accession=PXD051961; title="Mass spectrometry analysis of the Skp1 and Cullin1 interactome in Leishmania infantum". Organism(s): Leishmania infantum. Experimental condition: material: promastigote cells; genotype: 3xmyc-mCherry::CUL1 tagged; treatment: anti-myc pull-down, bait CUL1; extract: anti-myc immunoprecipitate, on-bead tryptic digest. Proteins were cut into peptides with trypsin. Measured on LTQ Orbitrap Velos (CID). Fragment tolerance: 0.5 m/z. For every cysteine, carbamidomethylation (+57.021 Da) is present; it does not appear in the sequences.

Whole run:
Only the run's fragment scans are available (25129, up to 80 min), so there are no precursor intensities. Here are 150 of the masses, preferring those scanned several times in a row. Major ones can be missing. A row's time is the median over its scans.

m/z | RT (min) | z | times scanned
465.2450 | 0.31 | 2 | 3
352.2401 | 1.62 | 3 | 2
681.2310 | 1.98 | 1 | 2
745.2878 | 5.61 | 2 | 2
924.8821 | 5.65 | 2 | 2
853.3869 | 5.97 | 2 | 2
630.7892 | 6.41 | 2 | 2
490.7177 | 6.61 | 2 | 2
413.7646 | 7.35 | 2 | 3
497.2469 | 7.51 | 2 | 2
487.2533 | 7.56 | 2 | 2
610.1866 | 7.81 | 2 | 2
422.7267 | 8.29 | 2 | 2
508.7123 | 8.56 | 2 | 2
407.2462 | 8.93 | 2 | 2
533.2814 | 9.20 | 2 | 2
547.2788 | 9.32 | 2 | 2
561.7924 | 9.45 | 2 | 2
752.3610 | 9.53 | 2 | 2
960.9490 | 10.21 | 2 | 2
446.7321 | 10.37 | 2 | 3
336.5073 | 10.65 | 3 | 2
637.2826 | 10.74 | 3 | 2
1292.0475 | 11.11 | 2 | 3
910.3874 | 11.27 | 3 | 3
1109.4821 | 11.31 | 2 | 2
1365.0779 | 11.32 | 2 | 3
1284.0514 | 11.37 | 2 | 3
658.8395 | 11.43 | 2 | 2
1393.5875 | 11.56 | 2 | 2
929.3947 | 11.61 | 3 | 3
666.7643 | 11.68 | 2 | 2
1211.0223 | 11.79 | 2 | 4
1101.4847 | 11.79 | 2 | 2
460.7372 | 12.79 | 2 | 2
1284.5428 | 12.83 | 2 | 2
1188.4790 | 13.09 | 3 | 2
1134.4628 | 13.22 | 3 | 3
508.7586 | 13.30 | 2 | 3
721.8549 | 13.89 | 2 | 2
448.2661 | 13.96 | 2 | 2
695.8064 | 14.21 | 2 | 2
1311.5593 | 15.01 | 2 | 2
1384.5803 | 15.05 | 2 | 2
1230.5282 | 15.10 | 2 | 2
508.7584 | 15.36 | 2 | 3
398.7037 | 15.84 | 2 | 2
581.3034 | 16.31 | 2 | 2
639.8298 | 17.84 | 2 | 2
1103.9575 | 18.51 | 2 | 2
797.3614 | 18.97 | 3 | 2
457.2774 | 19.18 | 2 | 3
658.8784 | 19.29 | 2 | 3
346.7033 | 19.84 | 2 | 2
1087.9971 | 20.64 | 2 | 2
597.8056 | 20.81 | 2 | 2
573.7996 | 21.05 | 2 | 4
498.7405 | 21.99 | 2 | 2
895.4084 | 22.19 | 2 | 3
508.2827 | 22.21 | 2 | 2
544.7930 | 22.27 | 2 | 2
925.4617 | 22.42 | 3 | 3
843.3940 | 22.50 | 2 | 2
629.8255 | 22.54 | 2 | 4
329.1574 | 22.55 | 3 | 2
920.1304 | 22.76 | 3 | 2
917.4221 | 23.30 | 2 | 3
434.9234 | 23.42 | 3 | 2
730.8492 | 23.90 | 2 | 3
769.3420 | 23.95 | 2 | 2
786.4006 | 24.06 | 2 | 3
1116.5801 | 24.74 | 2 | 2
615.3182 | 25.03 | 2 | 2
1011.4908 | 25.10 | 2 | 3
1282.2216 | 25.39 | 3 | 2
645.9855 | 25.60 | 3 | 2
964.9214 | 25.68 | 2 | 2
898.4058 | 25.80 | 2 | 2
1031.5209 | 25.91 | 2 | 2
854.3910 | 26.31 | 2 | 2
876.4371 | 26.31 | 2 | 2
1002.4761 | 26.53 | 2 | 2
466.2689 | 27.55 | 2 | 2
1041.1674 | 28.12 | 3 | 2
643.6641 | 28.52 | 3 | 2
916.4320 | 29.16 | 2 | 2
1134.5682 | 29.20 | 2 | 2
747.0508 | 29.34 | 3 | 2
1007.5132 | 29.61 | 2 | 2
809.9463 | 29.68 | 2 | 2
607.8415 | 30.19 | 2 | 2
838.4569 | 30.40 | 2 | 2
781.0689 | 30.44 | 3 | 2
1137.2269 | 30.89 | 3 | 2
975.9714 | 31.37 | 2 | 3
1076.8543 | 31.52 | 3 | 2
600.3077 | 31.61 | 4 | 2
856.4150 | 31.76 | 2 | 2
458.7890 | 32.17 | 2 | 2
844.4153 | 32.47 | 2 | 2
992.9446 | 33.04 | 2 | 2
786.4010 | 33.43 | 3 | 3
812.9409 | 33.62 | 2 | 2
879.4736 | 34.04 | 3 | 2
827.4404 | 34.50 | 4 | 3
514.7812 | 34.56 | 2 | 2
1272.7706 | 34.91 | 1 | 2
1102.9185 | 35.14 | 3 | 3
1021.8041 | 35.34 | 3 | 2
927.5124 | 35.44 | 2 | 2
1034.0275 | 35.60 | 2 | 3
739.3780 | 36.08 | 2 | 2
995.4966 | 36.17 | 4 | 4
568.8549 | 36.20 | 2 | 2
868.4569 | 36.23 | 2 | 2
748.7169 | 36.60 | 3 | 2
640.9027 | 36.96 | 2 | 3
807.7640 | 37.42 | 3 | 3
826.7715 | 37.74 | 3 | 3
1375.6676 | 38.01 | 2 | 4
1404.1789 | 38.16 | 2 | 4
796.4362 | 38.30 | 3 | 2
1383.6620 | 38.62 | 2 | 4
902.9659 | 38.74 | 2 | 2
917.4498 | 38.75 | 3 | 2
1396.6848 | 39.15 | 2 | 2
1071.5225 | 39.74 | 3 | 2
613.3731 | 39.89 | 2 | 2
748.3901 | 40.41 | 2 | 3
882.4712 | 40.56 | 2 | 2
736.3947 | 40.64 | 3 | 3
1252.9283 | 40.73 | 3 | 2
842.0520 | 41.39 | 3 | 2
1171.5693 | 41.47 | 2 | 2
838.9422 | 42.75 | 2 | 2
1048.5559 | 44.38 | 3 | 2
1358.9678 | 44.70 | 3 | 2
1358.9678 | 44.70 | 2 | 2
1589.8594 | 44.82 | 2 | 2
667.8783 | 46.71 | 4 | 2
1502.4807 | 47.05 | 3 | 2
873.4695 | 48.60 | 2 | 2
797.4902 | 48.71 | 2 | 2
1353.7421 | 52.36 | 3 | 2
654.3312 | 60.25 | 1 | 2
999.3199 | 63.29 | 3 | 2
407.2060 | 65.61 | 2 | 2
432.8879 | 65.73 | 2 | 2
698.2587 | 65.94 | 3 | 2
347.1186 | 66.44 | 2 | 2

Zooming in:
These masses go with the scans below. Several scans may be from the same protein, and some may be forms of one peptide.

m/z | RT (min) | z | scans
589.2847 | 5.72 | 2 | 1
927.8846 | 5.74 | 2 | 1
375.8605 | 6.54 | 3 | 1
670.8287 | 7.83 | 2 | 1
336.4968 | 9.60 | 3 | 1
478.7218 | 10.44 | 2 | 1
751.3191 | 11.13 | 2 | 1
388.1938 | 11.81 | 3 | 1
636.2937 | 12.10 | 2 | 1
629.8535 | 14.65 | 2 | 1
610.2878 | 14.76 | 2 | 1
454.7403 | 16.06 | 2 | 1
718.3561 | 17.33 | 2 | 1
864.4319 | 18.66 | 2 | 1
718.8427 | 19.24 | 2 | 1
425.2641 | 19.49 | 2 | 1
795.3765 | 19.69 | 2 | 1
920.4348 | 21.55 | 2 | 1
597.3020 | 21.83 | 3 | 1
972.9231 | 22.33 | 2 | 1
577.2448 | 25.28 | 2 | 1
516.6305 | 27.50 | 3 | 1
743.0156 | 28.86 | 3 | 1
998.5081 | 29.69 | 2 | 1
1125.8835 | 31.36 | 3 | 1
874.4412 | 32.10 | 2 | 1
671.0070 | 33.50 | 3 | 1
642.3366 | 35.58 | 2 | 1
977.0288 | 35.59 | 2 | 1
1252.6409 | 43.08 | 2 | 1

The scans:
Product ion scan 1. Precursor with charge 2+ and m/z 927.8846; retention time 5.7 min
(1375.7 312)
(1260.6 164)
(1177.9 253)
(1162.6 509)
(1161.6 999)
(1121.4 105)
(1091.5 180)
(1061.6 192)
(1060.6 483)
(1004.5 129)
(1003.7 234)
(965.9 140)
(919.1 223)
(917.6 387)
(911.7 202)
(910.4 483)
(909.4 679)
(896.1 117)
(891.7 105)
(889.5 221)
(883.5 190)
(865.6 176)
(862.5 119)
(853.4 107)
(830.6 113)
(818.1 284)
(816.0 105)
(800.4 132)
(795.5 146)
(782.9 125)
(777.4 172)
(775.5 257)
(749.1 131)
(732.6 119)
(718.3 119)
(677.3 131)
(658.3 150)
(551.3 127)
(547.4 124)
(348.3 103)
Assigned peaks: y7 = 547.4, y10 +GGG = 718.3, y11 +G = 775.5, y13 +GG = 889.5, y15 +GG = 1003.7, y16 +G = 1060.6, y17 +T = 1161.6, y18 +V = 1260.6, y19 +D = 1375.7, y22 2+ +GDS = 818.1, b8 = 795.5, b10 +GG = 909.4, b8-H2O = 777.4, parent-H2O 2+ = 919.1, b10 isotope = 910.4, y15 isotope = 1004.5, y16 isotope = 1061.6, y17 isotope = 1162.6
Call: YGGDSDVTGGGGGGGGGGSGGGGR
How sure: highly likely
Source protein: RNA_recognition_motif._(A.k.a._RRM_-_RBD_-_or_RNP_domain)_-_putative (LINF_030010000, A0A6L0WJG6)

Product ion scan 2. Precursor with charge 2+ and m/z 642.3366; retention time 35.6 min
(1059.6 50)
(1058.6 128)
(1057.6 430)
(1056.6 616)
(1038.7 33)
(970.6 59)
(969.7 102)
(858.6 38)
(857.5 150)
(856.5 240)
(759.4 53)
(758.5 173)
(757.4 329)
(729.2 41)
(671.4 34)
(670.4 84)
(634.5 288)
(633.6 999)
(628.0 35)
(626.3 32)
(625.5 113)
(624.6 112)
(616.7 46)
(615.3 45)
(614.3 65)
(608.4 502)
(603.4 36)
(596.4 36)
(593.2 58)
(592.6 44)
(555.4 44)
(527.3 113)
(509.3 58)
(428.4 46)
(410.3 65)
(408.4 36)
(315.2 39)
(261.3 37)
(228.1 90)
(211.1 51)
Assigned peaks: y3 +GGK = 261.3, y4 +F = 408.4, y5 +F = 555.4, y6 +D = 670.4, y7 +S = 757.4, y8 +V = 856.5, y9 +L = 969.7, y10 +S = 1056.6, b2 +VQ = 228.1, b3 +S = 315.2, b4 +L = 428.4, b5 +V = 527.3, b6 +S = 614.3, b7 +D = 729.2, y10-H2O = 1038.7, b2-NH3 = 211.1, b4-H2O = 410.3, b5-H2O = 509.3, b6-H2O = 596.4, parent-H2O 2+ = 633.6, y6 isotope = 671.4, y7 isotope = 758.5, y8 isotope = 857.5, y9 isotope = 970.6, y10 isotope = 1057.6
Call: VQSLVSDFFGGK
How sure: almost certain
Source protein: Heat shock 70 kDa protein (LINJ_28_3060, E9AHH1)

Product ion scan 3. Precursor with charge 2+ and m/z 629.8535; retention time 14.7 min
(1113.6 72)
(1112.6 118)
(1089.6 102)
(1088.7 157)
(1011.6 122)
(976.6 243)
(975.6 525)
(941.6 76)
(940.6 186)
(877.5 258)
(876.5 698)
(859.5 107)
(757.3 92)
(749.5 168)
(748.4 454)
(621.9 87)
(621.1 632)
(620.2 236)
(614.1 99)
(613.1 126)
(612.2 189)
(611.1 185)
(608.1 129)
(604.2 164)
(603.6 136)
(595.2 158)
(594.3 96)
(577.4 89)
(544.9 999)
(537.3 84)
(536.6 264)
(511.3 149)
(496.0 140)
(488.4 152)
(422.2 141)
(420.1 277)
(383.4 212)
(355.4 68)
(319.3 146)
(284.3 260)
Assigned peaks: y3 +ATK = 319.3, y7 = 748.4, y8 +Q = 876.5, y9 +V = 975.6, y9 2+ = 488.4, y10 +I = 1088.7, y10 2+ = 544.9, b3 +AVI = 284.3, b4 +V = 383.4, b5 +Q = 511.3, b9 = 940.6, b10 +A = 1011.6, b11 +T = 1112.6, y8-NH3 = 859.5, a4 = 355.4, parent-H2O 2+ = 621.1, y7 isotope = 749.5, y8 isotope = 877.5, b9 isotope = 941.6, y9 isotope = 976.6, y10 isotope = 1089.6, b11 isotope = 1113.6
Call: AVIVQNSDIATK
How sure: almost certain
Source protein: Ribosomal_protein_L27_-_putative (LINF_320033900, A0A6L0XNS1)

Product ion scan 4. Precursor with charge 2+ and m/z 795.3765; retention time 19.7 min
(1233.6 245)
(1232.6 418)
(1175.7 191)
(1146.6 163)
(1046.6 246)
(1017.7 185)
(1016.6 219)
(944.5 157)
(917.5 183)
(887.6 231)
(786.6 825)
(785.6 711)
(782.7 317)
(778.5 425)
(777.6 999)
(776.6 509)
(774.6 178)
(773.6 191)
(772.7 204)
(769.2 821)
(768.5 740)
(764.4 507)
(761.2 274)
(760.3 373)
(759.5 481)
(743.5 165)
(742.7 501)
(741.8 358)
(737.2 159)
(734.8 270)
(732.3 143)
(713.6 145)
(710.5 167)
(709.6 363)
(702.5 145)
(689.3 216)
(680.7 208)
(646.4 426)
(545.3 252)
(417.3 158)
Assigned peaks: y3 +LER = 417.3, y4 +Q = 545.3, y5 +T = 646.4, y6 +L = 759.5, y7 +Q = 887.6, y8 +E = 1016.6, y10 +SE = 1232.6, b9 = 944.5, parent-H2O 2+ = 786.6, y10 isotope = 1233.6
Call: NDGASEEQLTQLER
How sure: almost certain
Source protein: Serine/threonine-protein phosphatase PGAM5, mitochondrial (LINF_360049800, A0A6L0XTS9)

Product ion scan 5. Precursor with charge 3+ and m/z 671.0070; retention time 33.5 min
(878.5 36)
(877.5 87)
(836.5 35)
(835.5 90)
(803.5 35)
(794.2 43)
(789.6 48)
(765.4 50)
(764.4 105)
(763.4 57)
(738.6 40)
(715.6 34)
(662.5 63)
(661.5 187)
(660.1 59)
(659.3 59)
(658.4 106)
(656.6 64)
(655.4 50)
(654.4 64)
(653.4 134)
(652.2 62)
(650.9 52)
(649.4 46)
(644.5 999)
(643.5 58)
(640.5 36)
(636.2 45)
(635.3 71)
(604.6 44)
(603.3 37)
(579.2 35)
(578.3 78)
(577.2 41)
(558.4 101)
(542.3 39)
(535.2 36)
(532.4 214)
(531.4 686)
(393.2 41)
Assigned peaks: y5 = 535.2, y9 = 877.5, b12 2+ = 653.4, y13-H2O 2+ = 658.4, b10-H2O 2+ = 558.4, b12-H2O 2+ = 644.5, y9 isotope = 878.5
Call: LFSDTLNQTIDGGITDATK picked at isotope +1
How sure: about even
Source protein: Dynamin-1-like_protein (LINF_290029700, A0A6L0XJ11), if the peptide is right

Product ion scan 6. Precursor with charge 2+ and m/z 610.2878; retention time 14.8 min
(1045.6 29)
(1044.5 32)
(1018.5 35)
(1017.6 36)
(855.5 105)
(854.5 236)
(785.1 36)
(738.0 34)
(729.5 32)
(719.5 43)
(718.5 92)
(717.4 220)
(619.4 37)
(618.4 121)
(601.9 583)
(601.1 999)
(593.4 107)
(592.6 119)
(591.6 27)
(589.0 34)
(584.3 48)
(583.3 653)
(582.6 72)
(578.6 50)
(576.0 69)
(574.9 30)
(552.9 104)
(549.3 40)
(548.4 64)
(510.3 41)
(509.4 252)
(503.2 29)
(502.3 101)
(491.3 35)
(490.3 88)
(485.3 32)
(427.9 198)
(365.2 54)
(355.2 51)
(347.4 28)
Assigned peaks: y3 +WER = 490.3, y4 +Q = 618.4, y5 +V = 717.4, y6 +H = 854.5, y6 2+ = 427.9, y7 +Y = 1017.6, y7 2+ = 509.4, y8 2+ +S = 552.9, b3 +NSY = 365.2, b4 +H = 502.3, b6 +VQ = 729.5, b8 +WE = 1044.5, b4-NH3 = 485.3, b5-H2O = 583.3, parent-H2O 2+ = 601.1, y3 isotope = 491.3, b4 isotope = 503.2, y4 isotope = 619.4, y5 isotope = 718.5, y6 isotope = 855.5
Call: NSYHVQWER picked at isotope +1
How sure: almost certain
Source protein: Large ribosomal subunit protein eL37 (RPL37, P62886)

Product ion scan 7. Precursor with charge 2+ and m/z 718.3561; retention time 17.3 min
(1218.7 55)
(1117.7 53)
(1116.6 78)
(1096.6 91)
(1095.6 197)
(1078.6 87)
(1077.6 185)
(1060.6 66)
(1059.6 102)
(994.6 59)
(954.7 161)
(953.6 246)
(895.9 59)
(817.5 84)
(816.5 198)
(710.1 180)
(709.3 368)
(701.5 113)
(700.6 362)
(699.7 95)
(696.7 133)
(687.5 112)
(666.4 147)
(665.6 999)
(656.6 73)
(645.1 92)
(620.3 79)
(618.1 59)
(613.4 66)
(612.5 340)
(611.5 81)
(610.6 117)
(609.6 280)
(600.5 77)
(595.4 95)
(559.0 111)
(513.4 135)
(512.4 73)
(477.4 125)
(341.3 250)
Assigned peaks: y3 +PPK = 341.3, y6 +LTT = 656.6, y7 +C = 816.5, y8 +H = 953.6, y8 2+ = 477.4, y9 +Y = 1116.6, y9 2+ = 559.0, y10 2+ +T = 609.6, y11 2+ +A = 645.1, b5 = 620.3, b8 +CLT = 994.6, b9 +T = 1095.6, y10-H2O 2+ = 600.5, b9-H2O = 1077.6, parent-H2O 2+ = 709.3, y7 isotope = 817.5, y8 isotope = 954.7, b9-H2O isotope = 1078.6, b9 isotope = 1096.6, y9 isotope = 1117.7
Call: FATYHCLTTPPK
How sure: almost certain
Source protein: cytochrome-b5 reductase (LINJ_22_0590, A4HZV5)

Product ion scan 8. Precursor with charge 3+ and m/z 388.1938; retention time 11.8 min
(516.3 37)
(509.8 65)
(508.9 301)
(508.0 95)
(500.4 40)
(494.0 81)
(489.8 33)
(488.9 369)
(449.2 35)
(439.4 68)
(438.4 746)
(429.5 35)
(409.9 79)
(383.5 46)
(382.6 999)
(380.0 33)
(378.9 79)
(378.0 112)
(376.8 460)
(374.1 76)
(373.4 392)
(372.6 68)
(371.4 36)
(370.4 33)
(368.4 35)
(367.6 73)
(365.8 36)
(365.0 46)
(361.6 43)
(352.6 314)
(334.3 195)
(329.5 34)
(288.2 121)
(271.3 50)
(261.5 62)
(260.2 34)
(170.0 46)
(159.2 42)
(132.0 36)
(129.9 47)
Assigned peaks: y3 +INK = 374.1, y8 2+ = 438.4, y9 2+ +T = 488.9, b2 +WT = 288.2, b4 +GY = 508.0, b9 2+ = 508.9, a2 = 260.2
Call: WTGYSGHINK
How sure: almost certain
Source protein: cytochrome-b5 reductase (LINJ_22_0590, A4HZV5)

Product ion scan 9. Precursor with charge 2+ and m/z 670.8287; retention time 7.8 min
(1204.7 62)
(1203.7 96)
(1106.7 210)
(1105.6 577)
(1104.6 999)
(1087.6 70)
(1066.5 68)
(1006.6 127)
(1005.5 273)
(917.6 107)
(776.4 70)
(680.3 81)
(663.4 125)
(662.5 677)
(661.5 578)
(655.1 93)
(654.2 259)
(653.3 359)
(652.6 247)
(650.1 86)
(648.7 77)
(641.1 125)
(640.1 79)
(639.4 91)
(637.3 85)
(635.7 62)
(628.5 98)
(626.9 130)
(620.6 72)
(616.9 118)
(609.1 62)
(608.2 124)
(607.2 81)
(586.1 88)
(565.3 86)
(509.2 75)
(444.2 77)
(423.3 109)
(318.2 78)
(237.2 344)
Assigned peaks: y7 = 661.5, y8 +D = 776.4, y10 +ND = 1005.5, y11 +V = 1104.6, y12 +V = 1203.7, b2 +HV = 237.2, b5 +VND = 565.3, b6 +D = 680.3, b10 = 1066.5, y11-NH3 = 1087.6, b3-H2O = 318.2, y10 isotope = 1006.6, y11 isotope = 1105.6, y12 isotope = 1204.7
Call: HVVNDDGSLEGAK
How sure: almost certain
Source protein: Acyl-CoA_dehydrogenase_-_putative (LINF_280032300, A0A6L0XKG1)

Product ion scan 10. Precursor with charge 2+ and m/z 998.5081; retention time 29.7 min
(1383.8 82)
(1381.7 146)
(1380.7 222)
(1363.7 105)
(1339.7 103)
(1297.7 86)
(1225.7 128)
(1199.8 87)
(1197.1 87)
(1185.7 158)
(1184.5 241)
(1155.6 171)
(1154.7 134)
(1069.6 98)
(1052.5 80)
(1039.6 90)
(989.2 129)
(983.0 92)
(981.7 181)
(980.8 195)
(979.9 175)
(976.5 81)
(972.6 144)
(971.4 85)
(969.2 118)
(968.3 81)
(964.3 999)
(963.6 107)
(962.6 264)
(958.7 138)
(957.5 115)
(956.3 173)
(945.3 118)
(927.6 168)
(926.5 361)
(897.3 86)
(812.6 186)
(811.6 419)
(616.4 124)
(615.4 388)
Assigned peaks: y5 = 615.4, y7 +PV = 811.6, y8 +D = 926.5, y9 +I = 1039.6, y10 +D = 1154.7, y11 +A = 1225.7, y12 +N = 1339.7, b9 = 956.3, b10 +I = 1069.6, b11 +D = 1184.5, b13 +PV = 1380.7, b10-NH3 = 1052.5, b13-NH3 = 1363.7, parent-H2O 2+ = 989.2, y5 isotope = 616.4, y7 isotope = 812.6, y8 isotope = 927.6, b9 isotope = 957.5, b11 isotope = 1185.7, b13 isotope = 1381.7
Call: IGQLDENADIDPVPEITR picked at isotope +1
How sure: highly likely
Source protein: Transitional_endoplasmic_reticulum_ATPase_-_putative (LINF_360019800, A0A6L0XTS2)

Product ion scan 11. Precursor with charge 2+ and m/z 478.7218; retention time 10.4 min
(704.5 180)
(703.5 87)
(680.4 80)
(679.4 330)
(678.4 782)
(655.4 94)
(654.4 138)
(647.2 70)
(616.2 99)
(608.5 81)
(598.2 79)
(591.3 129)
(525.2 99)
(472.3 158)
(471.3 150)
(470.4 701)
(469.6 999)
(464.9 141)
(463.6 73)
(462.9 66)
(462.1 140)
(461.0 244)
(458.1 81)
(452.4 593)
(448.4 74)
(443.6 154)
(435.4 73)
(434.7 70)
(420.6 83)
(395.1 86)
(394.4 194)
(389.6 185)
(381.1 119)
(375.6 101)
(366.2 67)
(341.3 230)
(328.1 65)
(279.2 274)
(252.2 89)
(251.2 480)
Assigned peaks: y3 +PPK = 341.3, y5 +SY = 591.3, y6 +S = 678.4, b2 +DY = 279.2, b3 +S = 366.2, b5 +SY = 616.2, b5-H2O = 598.2, a2 = 251.2, parent-H2O 2+ = 469.6, y6 isotope = 679.4
Call: DYSSYPPK
How sure: highly likely
Source protein: cytochrome-b5 reductase (LINJ_22_0590, A4HZV5)

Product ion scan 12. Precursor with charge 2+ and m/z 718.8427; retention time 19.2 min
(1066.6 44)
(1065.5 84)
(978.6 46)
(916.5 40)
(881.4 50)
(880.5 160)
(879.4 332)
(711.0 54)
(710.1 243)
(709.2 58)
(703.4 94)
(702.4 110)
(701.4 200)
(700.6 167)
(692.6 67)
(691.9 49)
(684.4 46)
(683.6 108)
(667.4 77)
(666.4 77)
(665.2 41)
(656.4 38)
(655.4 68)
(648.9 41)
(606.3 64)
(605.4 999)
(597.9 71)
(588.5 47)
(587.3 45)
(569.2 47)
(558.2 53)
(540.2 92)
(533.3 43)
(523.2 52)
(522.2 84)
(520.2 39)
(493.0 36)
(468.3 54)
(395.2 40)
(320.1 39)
Assigned peaks: y3 +M(+15.99)TK = 395.2, y5 +PI = 605.4, y7 +CN = 879.4, y8 +V = 978.6, y9 +S = 1065.5, y9 2+ = 533.3, y10 2+ +E = 597.9, b5 = 558.2, y5-H2O = 587.3, y6-H2O = 701.4, b5-H2O = 540.2, parent-H2O 2+ = 710.1, y5 isotope = 606.3, y6-H2O isotope = 702.4, y7 isotope = 880.5, y9 isotope = 1066.6
Call: ELESVCNPIM(+15.99)TK
How sure: almost certain
Source protein: Heat shock 70 kDa protein (LINJ_28_3060, E9AHH1)

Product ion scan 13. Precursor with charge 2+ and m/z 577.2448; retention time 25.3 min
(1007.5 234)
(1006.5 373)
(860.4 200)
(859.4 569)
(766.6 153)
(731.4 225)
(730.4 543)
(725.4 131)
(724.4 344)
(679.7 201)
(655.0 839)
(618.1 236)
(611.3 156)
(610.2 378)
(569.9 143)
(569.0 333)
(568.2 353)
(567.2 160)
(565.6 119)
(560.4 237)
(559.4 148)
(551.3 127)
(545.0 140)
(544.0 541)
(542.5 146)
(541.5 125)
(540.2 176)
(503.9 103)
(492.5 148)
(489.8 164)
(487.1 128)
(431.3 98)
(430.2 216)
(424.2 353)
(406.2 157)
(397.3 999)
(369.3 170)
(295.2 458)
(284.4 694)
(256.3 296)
Assigned peaks: y2 +FE = 295.2, y3 +E = 424.2, y4 +W = 610.2, y6 +GG = 724.4, b4 = 430.2, b5 +G = 487.1, b7 +GW = 730.4, b8 +E = 859.4, b9 +F = 1006.5, y3-H2O = 406.2, parent-H2O 2+ = 568.2, y4 isotope = 611.3, y6 isotope = 725.4, b7 isotope = 731.4, b8 isotope = 860.4, b9 isotope = 1007.5
Call: ATEQGGWEFE
How sure: almost certain
Source protein: Hypothetical_protein_-_conserved (LINF_300035800, A0A6L0XK00)

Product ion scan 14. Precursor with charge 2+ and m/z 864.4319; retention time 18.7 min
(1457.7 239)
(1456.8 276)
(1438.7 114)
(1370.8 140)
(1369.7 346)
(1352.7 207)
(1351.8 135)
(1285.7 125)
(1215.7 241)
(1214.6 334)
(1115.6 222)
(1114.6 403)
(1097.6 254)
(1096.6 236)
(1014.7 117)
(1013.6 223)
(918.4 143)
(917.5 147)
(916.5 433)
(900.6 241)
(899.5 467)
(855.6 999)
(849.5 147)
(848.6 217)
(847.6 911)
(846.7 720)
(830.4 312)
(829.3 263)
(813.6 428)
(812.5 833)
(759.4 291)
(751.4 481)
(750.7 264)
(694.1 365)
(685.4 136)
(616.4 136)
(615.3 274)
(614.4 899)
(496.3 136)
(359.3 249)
Assigned peaks: y3 +SPR = 359.3, y6 +PSA = 614.4, y8 +PT = 812.5, y9 +S = 899.5, y12 +SNN = 1214.6, y13 +A = 1285.7, y14 2+ +T = 694.1, y15 2+ +L = 750.7, b9 = 916.5, b11 +PT = 1114.6, b14 +PSA = 1369.7, b15 +S = 1456.8, b5-H2O = 496.3, b11-H2O = 1096.6, b11-NH3 = 1097.6, b14-H2O = 1351.8, b14-NH3 = 1352.7, b15-H2O = 1438.7, y10 or b10 = 1013.6, parent-H2O 2+ = 855.6, y6 isotope = 615.3, y8 isotope = 813.6, y9 isotope = 900.6, b9 isotope = 917.5, b11 isotope = 1115.6, y12 isotope = 1215.7, b14 isotope = 1370.8, b15 isotope = 1457.7
Call: DLLTASNNSPTPSASPR
How sure: almost certain
Source protein: Hypothetical_protein_-_conserved (LINF_300034000, A0A6L0XLL0)

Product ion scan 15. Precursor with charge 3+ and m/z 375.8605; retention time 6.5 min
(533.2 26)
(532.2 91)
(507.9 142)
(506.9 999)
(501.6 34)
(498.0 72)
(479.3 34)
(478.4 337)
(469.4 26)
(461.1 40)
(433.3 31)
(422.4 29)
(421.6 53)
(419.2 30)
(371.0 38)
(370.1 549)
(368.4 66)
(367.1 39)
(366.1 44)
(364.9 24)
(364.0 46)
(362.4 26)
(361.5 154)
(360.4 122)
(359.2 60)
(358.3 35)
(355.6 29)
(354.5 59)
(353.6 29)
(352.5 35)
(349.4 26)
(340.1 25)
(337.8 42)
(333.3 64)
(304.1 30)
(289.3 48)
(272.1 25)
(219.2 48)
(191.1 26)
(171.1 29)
Assigned peaks: y2 +NR = 289.3, y3 +A = 360.4, y8 2+ = 478.4, y9 2+ +G = 506.9, parent-H2O 3+ = 370.1
Call: LGIHEDTANR
How sure: almost certain
Source protein: Heat_shock_protein_83-17 (LINF_330009000, A0A6L0XP88)

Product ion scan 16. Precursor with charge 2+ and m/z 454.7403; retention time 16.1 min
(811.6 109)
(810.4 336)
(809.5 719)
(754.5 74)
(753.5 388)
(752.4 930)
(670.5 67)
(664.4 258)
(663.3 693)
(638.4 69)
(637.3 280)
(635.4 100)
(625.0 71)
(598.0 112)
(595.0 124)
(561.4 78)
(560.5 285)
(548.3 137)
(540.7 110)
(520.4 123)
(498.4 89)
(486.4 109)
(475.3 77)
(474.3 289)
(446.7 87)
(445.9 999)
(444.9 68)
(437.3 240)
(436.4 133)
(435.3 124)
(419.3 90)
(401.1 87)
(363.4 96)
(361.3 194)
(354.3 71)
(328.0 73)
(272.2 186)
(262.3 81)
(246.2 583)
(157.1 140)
Assigned peaks: y2 +VK = 246.2, y3 +D = 361.3, y4 +I = 474.3, y5 +Y = 637.3, y6 +D = 752.4, y7 +G = 809.5, b2 +VG = 157.1, b3 +D = 272.2, b4 +Y = 435.3, b5 +I = 548.3, b6 +D = 663.3, parent-H2O 2+ = 445.9, y4 isotope = 475.3, y5 isotope = 638.4, b6 isotope = 664.4, y6 isotope = 753.5, y7 isotope = 810.4
Call: VGDYIDVK
How sure: almost certain
Source protein: cytochrome-b5 reductase (LINJ_22_0590, A4HZV5)

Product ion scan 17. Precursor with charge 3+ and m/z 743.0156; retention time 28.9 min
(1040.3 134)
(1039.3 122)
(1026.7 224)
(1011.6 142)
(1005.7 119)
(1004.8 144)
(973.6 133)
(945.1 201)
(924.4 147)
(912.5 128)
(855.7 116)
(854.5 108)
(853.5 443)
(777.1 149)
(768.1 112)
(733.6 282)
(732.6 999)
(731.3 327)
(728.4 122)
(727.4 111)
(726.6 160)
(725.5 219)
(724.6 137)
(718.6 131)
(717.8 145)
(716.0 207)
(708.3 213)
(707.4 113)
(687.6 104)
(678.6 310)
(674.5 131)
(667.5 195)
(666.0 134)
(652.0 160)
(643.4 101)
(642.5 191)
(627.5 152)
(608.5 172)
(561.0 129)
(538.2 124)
Assigned peaks: y5 = 667.5, y7 +GE = 853.5, y8 +A = 924.4, y9 +S = 1011.6, y11 2+ +NQ = 627.5, y14 2+ +ADL = 777.1, b6 = 674.5, b9 +ADL = 973.6, b11 2+ +NQ = 608.5, b12 2+ +S = 652.0, b13 2+ +A = 687.6, b14 2+ +G = 716.0, b18 2+ = 945.1, b19 2+ +Y = 1026.7, y13-H2O 2+ = 732.6, b7-NH3 = 728.4, b13-H2O 2+ = 678.6, y7 isotope = 854.5
Call: VFEANLADLNQSAGEEEAYR picked at isotope +1
How sure: more likely than not
Could also be: VFEANLADLN(+0.98)QSAGEEEAYR (less likely)
Source protein: Small ribosomal subunit protein eS1B (LinJ35.0510, A4IAU1) (or a close relative)

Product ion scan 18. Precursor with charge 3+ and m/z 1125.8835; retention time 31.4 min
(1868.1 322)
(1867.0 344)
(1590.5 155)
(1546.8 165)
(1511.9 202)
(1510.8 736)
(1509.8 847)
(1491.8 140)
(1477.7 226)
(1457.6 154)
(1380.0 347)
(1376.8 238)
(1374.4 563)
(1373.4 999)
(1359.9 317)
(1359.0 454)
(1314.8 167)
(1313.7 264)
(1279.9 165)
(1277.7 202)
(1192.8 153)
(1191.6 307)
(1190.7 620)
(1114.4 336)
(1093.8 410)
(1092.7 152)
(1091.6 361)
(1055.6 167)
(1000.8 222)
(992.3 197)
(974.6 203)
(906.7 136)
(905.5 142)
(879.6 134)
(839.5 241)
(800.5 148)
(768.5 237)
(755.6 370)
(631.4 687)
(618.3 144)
Assigned peaks: y6 = 631.4, y7 +H = 768.5, y8 +A = 839.5, y12 = 1313.7, y14 +PV = 1509.8, y14 2+ = 755.6, y19 2+ = 1000.8, y21 2+ +SV = 1093.8, y25 2+ = 1279.9, y27 2+ +SL = 1380.0, b6 = 618.3, b9 +SLS = 905.5, b11 +SV = 1091.6, b12 +V = 1190.7, b13 +S = 1277.7, b14 +V = 1376.8, b15 +T = 1477.7, b19 = 1867.0, b27 2+ = 1373.4, b29 2+ +PA = 1457.6, y14-H2O = 1491.8, b8-H2O = 800.5, b10-H2O or y28 3+ = 974.6, b11 isotope = 1092.7, b12 isotope = 1191.6, y12 isotope = 1314.8, y14 isotope = 1510.8, b19 isotope = 1868.1
Call: QSS(-18.01)GLYSLSSVVSVTSSSQPVTCNVAHPATNTK
How sure: less likely
Could also be: QS(-18.01)SGLYSLSSVVSVTSSSQPVTCNVAHPATNTK (less likely); QSSGLYS(-18.01)LSSVVSVTSSSQPVTCNVAHPATNTK (less likely)

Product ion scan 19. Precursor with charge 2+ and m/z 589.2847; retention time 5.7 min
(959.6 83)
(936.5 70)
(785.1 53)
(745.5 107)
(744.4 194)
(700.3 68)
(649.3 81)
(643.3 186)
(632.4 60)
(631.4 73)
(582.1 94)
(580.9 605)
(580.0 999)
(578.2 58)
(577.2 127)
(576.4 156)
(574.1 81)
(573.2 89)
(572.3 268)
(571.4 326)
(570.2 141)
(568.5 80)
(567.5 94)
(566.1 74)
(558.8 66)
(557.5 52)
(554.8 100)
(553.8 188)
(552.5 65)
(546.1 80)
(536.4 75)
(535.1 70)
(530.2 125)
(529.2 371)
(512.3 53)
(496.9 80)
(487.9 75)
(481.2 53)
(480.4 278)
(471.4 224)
Assigned peaks: y4 = 529.2, y5 +N = 643.3, y6 +T = 744.4, y8 +SQ = 959.6, y8 2+ = 480.4, b5 = 535.1, b6 +N = 649.3, y4-NH3 = 512.3, b6-H2O = 631.4, parent-H2O 2+ = 580.0, y4 isotope = 530.2, y6 isotope = 745.5
Call: FASQTNPEQR
How sure: highly likely
Source protein: Hypothetical_protein_-_conserved (LINF_220015900, A0A6L0XDG2)

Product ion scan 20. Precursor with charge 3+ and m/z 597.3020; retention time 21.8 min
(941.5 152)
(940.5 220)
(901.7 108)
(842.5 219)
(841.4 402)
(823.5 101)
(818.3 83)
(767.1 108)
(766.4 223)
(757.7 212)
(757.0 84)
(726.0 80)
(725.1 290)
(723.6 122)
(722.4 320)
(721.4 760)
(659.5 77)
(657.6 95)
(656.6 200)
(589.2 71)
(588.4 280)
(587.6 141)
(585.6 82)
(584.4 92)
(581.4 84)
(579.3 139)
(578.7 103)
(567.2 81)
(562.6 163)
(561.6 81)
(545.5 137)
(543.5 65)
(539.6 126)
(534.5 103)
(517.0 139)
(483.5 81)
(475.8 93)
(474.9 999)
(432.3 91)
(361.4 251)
Assigned peaks: y4 = 567.2, y6 +PG = 721.4, y6 2+ = 361.4, y8 2+ +VK = 474.9, y11 2+ +TFD = 656.6, y12 2+ +H = 725.1, y13 2+ +W = 818.3, b5 = 579.3, b7 +FD = 841.4, b8 +V = 940.5, b13 2+ = 757.7, y6 isotope = 722.4, b7 isotope = 842.5, b8 isotope = 941.5
Call: GPWHTFDVKPGQYTR picked at isotope +1
How sure: almost certain
Source protein: cytochrome-b5 reductase (LINJ_22_0590, A4HZV5)

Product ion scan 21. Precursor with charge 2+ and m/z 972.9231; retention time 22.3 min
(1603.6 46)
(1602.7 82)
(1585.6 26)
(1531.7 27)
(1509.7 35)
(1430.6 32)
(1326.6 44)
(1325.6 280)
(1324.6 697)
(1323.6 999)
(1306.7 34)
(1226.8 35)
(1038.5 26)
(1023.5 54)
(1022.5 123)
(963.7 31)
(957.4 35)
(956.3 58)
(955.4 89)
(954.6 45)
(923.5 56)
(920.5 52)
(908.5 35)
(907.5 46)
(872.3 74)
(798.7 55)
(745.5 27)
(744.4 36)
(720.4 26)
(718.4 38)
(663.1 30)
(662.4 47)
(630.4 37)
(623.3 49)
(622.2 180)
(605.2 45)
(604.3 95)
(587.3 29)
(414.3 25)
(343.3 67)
Assigned peaks: y3 +PAR = 343.3, y4 +A = 414.3, y6 +DT = 630.4, y7 +N = 744.4, y8 +Y = 907.5, y9 +D = 1022.5, y12 +PGF = 1323.6, y12 2+ = 662.4, b6 = 622.2, b9 +PGF = 923.5, b10 +D = 1038.5, b13 +YND = 1430.6, b14 +T = 1531.7, b15 +A = 1602.7, y12-NH3 = 1306.7, y17-H2O 2+ = 920.5, b6-H2O = 604.3, b15-NH3 = 1585.6, b6 isotope = 623.3, y9 isotope = 1023.5, y12 isotope = 1324.6, b15 isotope = 1603.6
Call: SDFSGQPGFDYNDTAPAR
How sure: almost certain
Source protein: Dihydrolipoamide_acetyltransferase_precursorlike_ protein (LINF_210011100, A0A6L0XCE5)

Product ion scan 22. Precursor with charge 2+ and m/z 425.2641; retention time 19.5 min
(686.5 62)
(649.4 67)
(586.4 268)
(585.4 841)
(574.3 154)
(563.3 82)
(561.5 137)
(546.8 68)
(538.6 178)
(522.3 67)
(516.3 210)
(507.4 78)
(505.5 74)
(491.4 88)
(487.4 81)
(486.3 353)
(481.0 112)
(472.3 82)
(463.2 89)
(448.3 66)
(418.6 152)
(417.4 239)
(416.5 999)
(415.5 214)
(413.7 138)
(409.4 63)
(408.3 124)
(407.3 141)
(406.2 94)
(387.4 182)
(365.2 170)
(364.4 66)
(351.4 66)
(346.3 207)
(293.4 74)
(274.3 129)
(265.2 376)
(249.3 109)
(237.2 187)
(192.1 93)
Assigned peaks: y2 +VR = 274.3, y3 +L = 387.4, y4 +V = 486.3, y5 +V = 585.4, y5 2+ = 293.4, y6 +T = 686.5, b2 +YT = 265.2, b3 +V = 364.4, b4 +V = 463.2, b3-H2O = 346.3, a2 = 237.2, parent-H2O 2+ = 416.5, y4 isotope = 487.4, y5 isotope = 586.4
Call: YTVVLVR
How sure: almost certain
Source protein: Hypothetical_protein_-_conserved (LINF_330022000, A0A6L0XZ38)

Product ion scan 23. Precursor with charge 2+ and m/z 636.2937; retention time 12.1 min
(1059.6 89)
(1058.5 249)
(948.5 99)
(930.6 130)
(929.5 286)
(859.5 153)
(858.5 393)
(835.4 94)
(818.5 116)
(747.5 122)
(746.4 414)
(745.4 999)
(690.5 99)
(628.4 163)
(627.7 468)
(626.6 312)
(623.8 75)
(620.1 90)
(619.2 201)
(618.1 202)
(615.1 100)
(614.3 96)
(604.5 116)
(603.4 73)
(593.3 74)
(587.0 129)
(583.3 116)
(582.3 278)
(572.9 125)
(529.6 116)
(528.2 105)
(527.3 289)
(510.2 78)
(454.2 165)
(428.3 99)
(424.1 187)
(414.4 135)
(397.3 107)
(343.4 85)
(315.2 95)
Assigned peaks: y3 +M(+15.99)CK = 454.2, y4 +Q = 582.3, y5 +Y = 745.4, y6 +I = 858.5, y7 +A = 929.5, y8 +E = 1058.5, y9 2+ +N = 587.0, b3 +VNE = 343.4, b4 +A = 414.4, b5 +I = 527.3, b6 +Y = 690.5, b7 +Q = 818.5, b4-NH3 = 397.3, b5-NH3 = 510.2, b8-NH3 = 948.5, a3 = 315.2, parent-H2O 2+ = 627.7, b5 isotope = 528.2, y4 isotope = 583.3, y5 isotope = 746.4, y6 isotope = 859.5, y7 isotope = 930.6, y8 isotope = 1059.6
Call: VNEAIYQM(+15.99)CK
How sure: almost certain
Source protein: 40S ribosomal protein S5 (LINJ_11_0960, A0A381MCG8)

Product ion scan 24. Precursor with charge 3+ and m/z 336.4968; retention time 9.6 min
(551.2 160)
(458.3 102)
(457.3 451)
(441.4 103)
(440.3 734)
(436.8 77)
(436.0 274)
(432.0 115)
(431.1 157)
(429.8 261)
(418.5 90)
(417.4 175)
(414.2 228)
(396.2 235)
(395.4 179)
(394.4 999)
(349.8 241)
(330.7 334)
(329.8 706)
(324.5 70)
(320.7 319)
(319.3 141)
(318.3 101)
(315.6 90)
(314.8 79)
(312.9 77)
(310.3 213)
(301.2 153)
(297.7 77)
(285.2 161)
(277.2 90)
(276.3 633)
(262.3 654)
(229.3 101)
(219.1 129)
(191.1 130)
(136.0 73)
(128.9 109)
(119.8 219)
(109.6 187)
Assigned peaks: y2 +YK = 310.3, y3 +F = 457.3, y3 2+ = 229.3, y4 2+ +H = 297.7, y6 2+ +FE = 436.0, b2 +HF = 285.2, b3 +E = 414.2, b4 +H = 551.2, b4 2+ = 276.3, b5 2+ +F = 349.8, b6 2+ +Y = 431.1, b3-H2O = 396.2, Y immonium = 136.0, y3 isotope = 458.3
Call: HFEHFYK
How sure: almost certain
Source protein: U2_splicing_auxiliary_factor_-_putative (LINF_030006700, A0A6L0WH06)

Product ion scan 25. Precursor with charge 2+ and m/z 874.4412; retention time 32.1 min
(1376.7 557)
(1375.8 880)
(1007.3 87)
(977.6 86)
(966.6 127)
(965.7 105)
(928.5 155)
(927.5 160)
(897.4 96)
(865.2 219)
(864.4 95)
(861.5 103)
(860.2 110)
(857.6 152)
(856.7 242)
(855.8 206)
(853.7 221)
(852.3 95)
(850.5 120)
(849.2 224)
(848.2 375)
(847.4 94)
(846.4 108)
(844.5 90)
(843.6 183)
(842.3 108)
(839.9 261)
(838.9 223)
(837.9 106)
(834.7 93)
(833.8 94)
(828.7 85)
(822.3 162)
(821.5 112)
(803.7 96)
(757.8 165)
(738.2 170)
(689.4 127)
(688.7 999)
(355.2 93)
Assigned peaks: y8 = 977.6, y11 +PWD = 1375.8, y11 2+ = 688.7, y12 2+ +V = 738.2, y14 2+ +TT = 838.9, b4-H2O = 355.2, y11 isotope = 1376.7
Call: ATTVPWDQFSNVVQR
How sure: highly likely
Source protein: Protein_mkt1_-_putative (LINF_300040000, A0A6L0XQ80)

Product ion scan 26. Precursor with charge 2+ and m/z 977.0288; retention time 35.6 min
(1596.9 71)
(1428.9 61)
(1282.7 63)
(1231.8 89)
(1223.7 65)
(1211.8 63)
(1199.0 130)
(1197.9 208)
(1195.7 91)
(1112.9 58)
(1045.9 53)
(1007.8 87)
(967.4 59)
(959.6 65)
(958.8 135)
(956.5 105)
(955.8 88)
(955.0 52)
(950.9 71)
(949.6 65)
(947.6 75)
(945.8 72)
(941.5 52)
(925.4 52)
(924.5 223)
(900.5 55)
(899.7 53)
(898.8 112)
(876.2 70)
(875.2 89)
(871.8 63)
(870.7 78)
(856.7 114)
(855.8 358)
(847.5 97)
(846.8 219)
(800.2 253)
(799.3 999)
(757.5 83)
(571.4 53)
Assigned peaks: y5 = 571.4, y7 +SV = 757.5, y8 +L = 870.7, y9 +H = 1007.8, y11 +GF = 1211.8, y13 +GC = 1428.9, y15 +PA = 1596.9, y15 2+ = 799.3, y16 2+ +I = 855.8, b11 = 1195.7, b12 +S = 1282.7, y16-H2O 2+ = 846.8
Call: LEIPAGCGFHLSVVSLPR picked at isotope +1
How sure: almost certain
Source protein: RNA_binding_protein-like_protein (LINF_070016300, A0A6L0WQR2)

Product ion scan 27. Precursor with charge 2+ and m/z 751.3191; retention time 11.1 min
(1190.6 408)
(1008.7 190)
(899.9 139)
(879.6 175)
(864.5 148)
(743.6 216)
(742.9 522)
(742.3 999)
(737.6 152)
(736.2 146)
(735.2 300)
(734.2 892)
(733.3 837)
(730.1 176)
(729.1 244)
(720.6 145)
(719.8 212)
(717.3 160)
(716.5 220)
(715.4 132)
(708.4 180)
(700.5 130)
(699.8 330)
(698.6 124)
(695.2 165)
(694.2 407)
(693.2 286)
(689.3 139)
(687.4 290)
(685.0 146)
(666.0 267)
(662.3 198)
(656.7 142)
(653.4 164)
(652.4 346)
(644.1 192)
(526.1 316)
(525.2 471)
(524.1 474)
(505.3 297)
Assigned peaks: y4 = 505.3, y5 +M(+15.99) = 652.4, y7 +QV = 879.6, y8 +E = 1008.7, b7-H2O = 733.3, parent-H2O 2+ = 742.3, y5 isotope = 653.4
Call: GDYGTEQVM(+15.99)TNDR
How sure: less likely
Source protein: Hypothetical_protein_-_conserved (LINF_290032500, A0A6L0XKI3), if the peptide is right

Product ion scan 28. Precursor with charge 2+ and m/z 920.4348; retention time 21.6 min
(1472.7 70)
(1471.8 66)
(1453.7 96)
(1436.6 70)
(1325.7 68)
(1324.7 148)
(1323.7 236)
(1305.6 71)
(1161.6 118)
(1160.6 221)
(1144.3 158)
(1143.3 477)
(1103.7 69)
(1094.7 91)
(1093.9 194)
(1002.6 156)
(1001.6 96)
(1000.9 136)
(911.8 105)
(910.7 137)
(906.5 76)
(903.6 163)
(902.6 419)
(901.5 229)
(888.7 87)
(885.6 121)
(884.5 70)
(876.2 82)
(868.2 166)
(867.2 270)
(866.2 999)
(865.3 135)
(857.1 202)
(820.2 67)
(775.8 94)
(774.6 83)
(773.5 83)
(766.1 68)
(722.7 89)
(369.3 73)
Assigned peaks: y3 +PPR = 369.3, y9 = 901.5, y10 +T = 1002.6, y11 +T = 1103.7, y12 +G = 1160.6, y13 +Y = 1323.7, y14 +I = 1436.6, y15 2+ +N = 775.8, b15 = 1471.8, y9-NH3 = 884.5, y13-H2O = 1305.6, y17-H2O 2+ = 876.2, b15-H2O = 1453.7, y12 isotope = 1161.6, y13 isotope = 1324.7, b15 isotope = 1472.7
Call: AFANIYGTTN(+0.98)GDASSPPR
How sure: highly likely
Source protein: Dynamin-1-like_protein (LINF_290029700, A0A6L0XJ11)

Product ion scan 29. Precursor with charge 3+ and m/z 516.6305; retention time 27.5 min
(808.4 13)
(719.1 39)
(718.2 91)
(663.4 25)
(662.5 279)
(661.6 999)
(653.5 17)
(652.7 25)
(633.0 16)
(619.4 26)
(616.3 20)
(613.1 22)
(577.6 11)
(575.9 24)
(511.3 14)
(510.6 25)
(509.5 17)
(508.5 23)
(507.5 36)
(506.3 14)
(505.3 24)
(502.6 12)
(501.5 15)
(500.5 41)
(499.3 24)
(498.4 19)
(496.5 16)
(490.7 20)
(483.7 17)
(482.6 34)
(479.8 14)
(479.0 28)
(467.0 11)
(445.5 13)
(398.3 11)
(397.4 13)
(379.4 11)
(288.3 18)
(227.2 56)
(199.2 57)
Assigned peaks: y5 = 616.3, y10 2+ = 575.9, y12 2+ +GN = 661.6, y13 2+ +L = 718.2, b2 +LL = 227.2, a2 = 199.2
Call: LLGNGHIQVPCIVK
How sure: highly likely
Source protein: 60S_ribosomal_protein_L27A/L29_-_putative (LINF_350043000, A0A6L0XS98)

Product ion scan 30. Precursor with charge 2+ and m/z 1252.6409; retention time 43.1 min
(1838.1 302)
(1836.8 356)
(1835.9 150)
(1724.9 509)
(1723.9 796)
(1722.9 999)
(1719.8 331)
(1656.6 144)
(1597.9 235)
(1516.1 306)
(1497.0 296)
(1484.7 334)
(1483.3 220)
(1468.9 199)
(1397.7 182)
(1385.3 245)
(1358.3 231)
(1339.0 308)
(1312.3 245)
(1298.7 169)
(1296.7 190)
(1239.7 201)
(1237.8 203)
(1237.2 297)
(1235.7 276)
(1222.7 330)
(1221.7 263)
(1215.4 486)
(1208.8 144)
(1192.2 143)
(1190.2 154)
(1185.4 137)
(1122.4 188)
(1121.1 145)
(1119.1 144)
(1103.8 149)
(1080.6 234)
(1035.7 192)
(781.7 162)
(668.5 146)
Assigned peaks: y11 = 1296.7, y13 +LS = 1497.0, y15 +PE = 1722.9, y16 +L = 1835.9, b6 = 668.5, b7 +L = 781.7, b10-NH3 = 1103.8, y15 isotope = 1723.9
Call: LNDIIVLPELSPVTNFAEACCK picked at isotope +1
How sure: more likely than not
Source protein: U2_splicing_auxiliary_factor_-_putative (LINF_030006700, A0A6L0WH06), if the peptide is right

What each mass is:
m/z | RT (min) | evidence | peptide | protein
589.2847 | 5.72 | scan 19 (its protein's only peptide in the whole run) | FASQTNPEQR | Hypothetical_protein_-_conserved (A0A6L0XDG2) (rests on one peptide)
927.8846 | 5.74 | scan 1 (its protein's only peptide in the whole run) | YGGDSDVTGGGGGGGGGGSGGGGR | RNA_recognition_motif._(A.k.a._RRM_-_RBD_-_or_RNP_domain)_-_putative (A0A6L0WJG6) (rests on one peptide)
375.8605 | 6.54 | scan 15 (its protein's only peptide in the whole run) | LGIHEDTANR | Heat_shock_protein_83-17 (A0A6L0XP88) (rests on one peptide)
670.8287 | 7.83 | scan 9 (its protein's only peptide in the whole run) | HVVNDDGSLEGAK | Acyl-CoA_dehydrogenase_-_putative (A0A6L0XKG1) (rests on one peptide)
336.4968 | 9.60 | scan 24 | HFEHFYK | U2_splicing_auxiliary_factor_-_putative (A0A6L0WH06)
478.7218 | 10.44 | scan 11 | DYSSYPPK | cytochrome-b5 reductase (A4HZV5)
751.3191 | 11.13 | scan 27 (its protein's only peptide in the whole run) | GDYGTEQVM(+15.99)TNDR (only a guess) | Hypothetical_protein_-_conserved (A0A6L0XKI3), if the peptide is right (rests on one peptide)
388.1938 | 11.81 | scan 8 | WTGYSGHINK | cytochrome-b5 reductase (A4HZV5)
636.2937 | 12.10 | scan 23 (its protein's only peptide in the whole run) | VNEAIYQM(+15.99)CK | 40S ribosomal protein S5 (A0A381MCG8) (rests on one peptide)
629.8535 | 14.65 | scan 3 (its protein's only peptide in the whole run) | AVIVQNSDIATK | Ribosomal_protein_L27_-_putative (A0A6L0XNS1) (rests on one peptide)
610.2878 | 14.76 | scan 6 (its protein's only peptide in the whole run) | NSYHVQWER picked at isotope +1 | RPL37 (rests on one peptide)
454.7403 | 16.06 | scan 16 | VGDYIDVK | cytochrome-b5 reductase (A4HZV5)
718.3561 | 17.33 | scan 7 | FATYHCLTTPPK | cytochrome-b5 reductase (A4HZV5)
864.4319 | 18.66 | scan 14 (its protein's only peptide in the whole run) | DLLTASNNSPTPSASPR | Hypothetical_protein_-_conserved (A0A6L0XLL0) (rests on one peptide)
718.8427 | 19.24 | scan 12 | ELESVCNPIM(+15.99)TK | Heat shock 70 kDa protein (E9AHH1)
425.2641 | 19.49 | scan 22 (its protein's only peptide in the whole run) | YTVVLVR | Hypothetical_protein_-_conserved (A0A6L0XZ38) (rests on one peptide)
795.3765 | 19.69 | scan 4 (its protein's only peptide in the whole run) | NDGASEEQLTQLER | Serine/threonine-protein phosphatase PGAM5, mitochondrial (A0A6L0XTS9) (rests on one peptide)
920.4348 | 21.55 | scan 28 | AFANIYGTTN(+0.98)GDASSPPR | Dynamin-1-like_protein (A0A6L0XJ11)
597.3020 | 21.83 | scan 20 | GPWHTFDVKPGQYTR picked at isotope +1 | cytochrome-b5 reductase (A4HZV5)
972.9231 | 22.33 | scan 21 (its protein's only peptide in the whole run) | SDFSGQPGFDYNDTAPAR | Dihydrolipoamide_acetyltransferase_precursorlike_ protein (A0A6L0XCE5) (rests on one peptide)
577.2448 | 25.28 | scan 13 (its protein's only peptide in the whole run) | ATEQGGWEFE | Hypothetical_protein_-_conserved (A0A6L0XK00) (rests on one peptide)
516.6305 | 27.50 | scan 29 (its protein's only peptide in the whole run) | LLGNGHIQVPCIVK | 60S_ribosomal_protein_L27A/L29_-_putative (A0A6L0XS98) (rests on one peptide)
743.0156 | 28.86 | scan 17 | VFEANLADLNQSAGEEEAYR picked at isotope +1 (uncertain) | LinJ35.0510 (or a close relative)
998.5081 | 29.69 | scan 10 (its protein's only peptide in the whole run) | IGQLDENADIDPVPEITR picked at isotope +1 | Transitional_endoplasmic_reticulum_ATPase_-_putative (A0A6L0XTS2) (rests on one peptide)
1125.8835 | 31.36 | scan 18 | QSS(-18.01)GLYSLSSVVSVTSSSQPVTCNVAHPATNTK (only a guess) | -
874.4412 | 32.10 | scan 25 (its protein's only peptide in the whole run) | ATTVPWDQFSNVVQR | Protein_mkt1_-_putative (A0A6L0XQ80) (rests on one peptide)
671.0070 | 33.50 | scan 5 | LFSDTLNQTIDGGITDATK picked at isotope +1 (uncertain) | Dynamin-1-like_protein (A0A6L0XJ11), if the peptide is right
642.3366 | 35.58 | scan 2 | VQSLVSDFFGGK | Heat shock 70 kDa protein (E9AHH1)
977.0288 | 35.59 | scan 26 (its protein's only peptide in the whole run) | LEIPAGCGFHLSVVSLPR picked at isotope +1 | RNA_binding_protein-like_protein (A0A6L0WQR2) (rests on one peptide)
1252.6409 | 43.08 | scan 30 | LNDIIVLPELSPVTNFAEACCK picked at isotope +1 (uncertain) | U2_splicing_auxiliary_factor_-_putative (A0A6L0WH06), if the peptide is right

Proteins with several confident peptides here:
- Scans 2 and 12: 2 peptides of Heat shock 70 kDa protein (LINJ_28_3060, E9AHH1). These scans cover residues 431-442 and 683-694 of its 736 residues.
- Scans 7, 8, 11, 16 and 20: 5 peptides of cytochrome-b5 reductase (LINJ_22_0590, A4HZV5). These scans cover residues 123-145, 204-215, 217-226 and 261-268 of its 289 residues.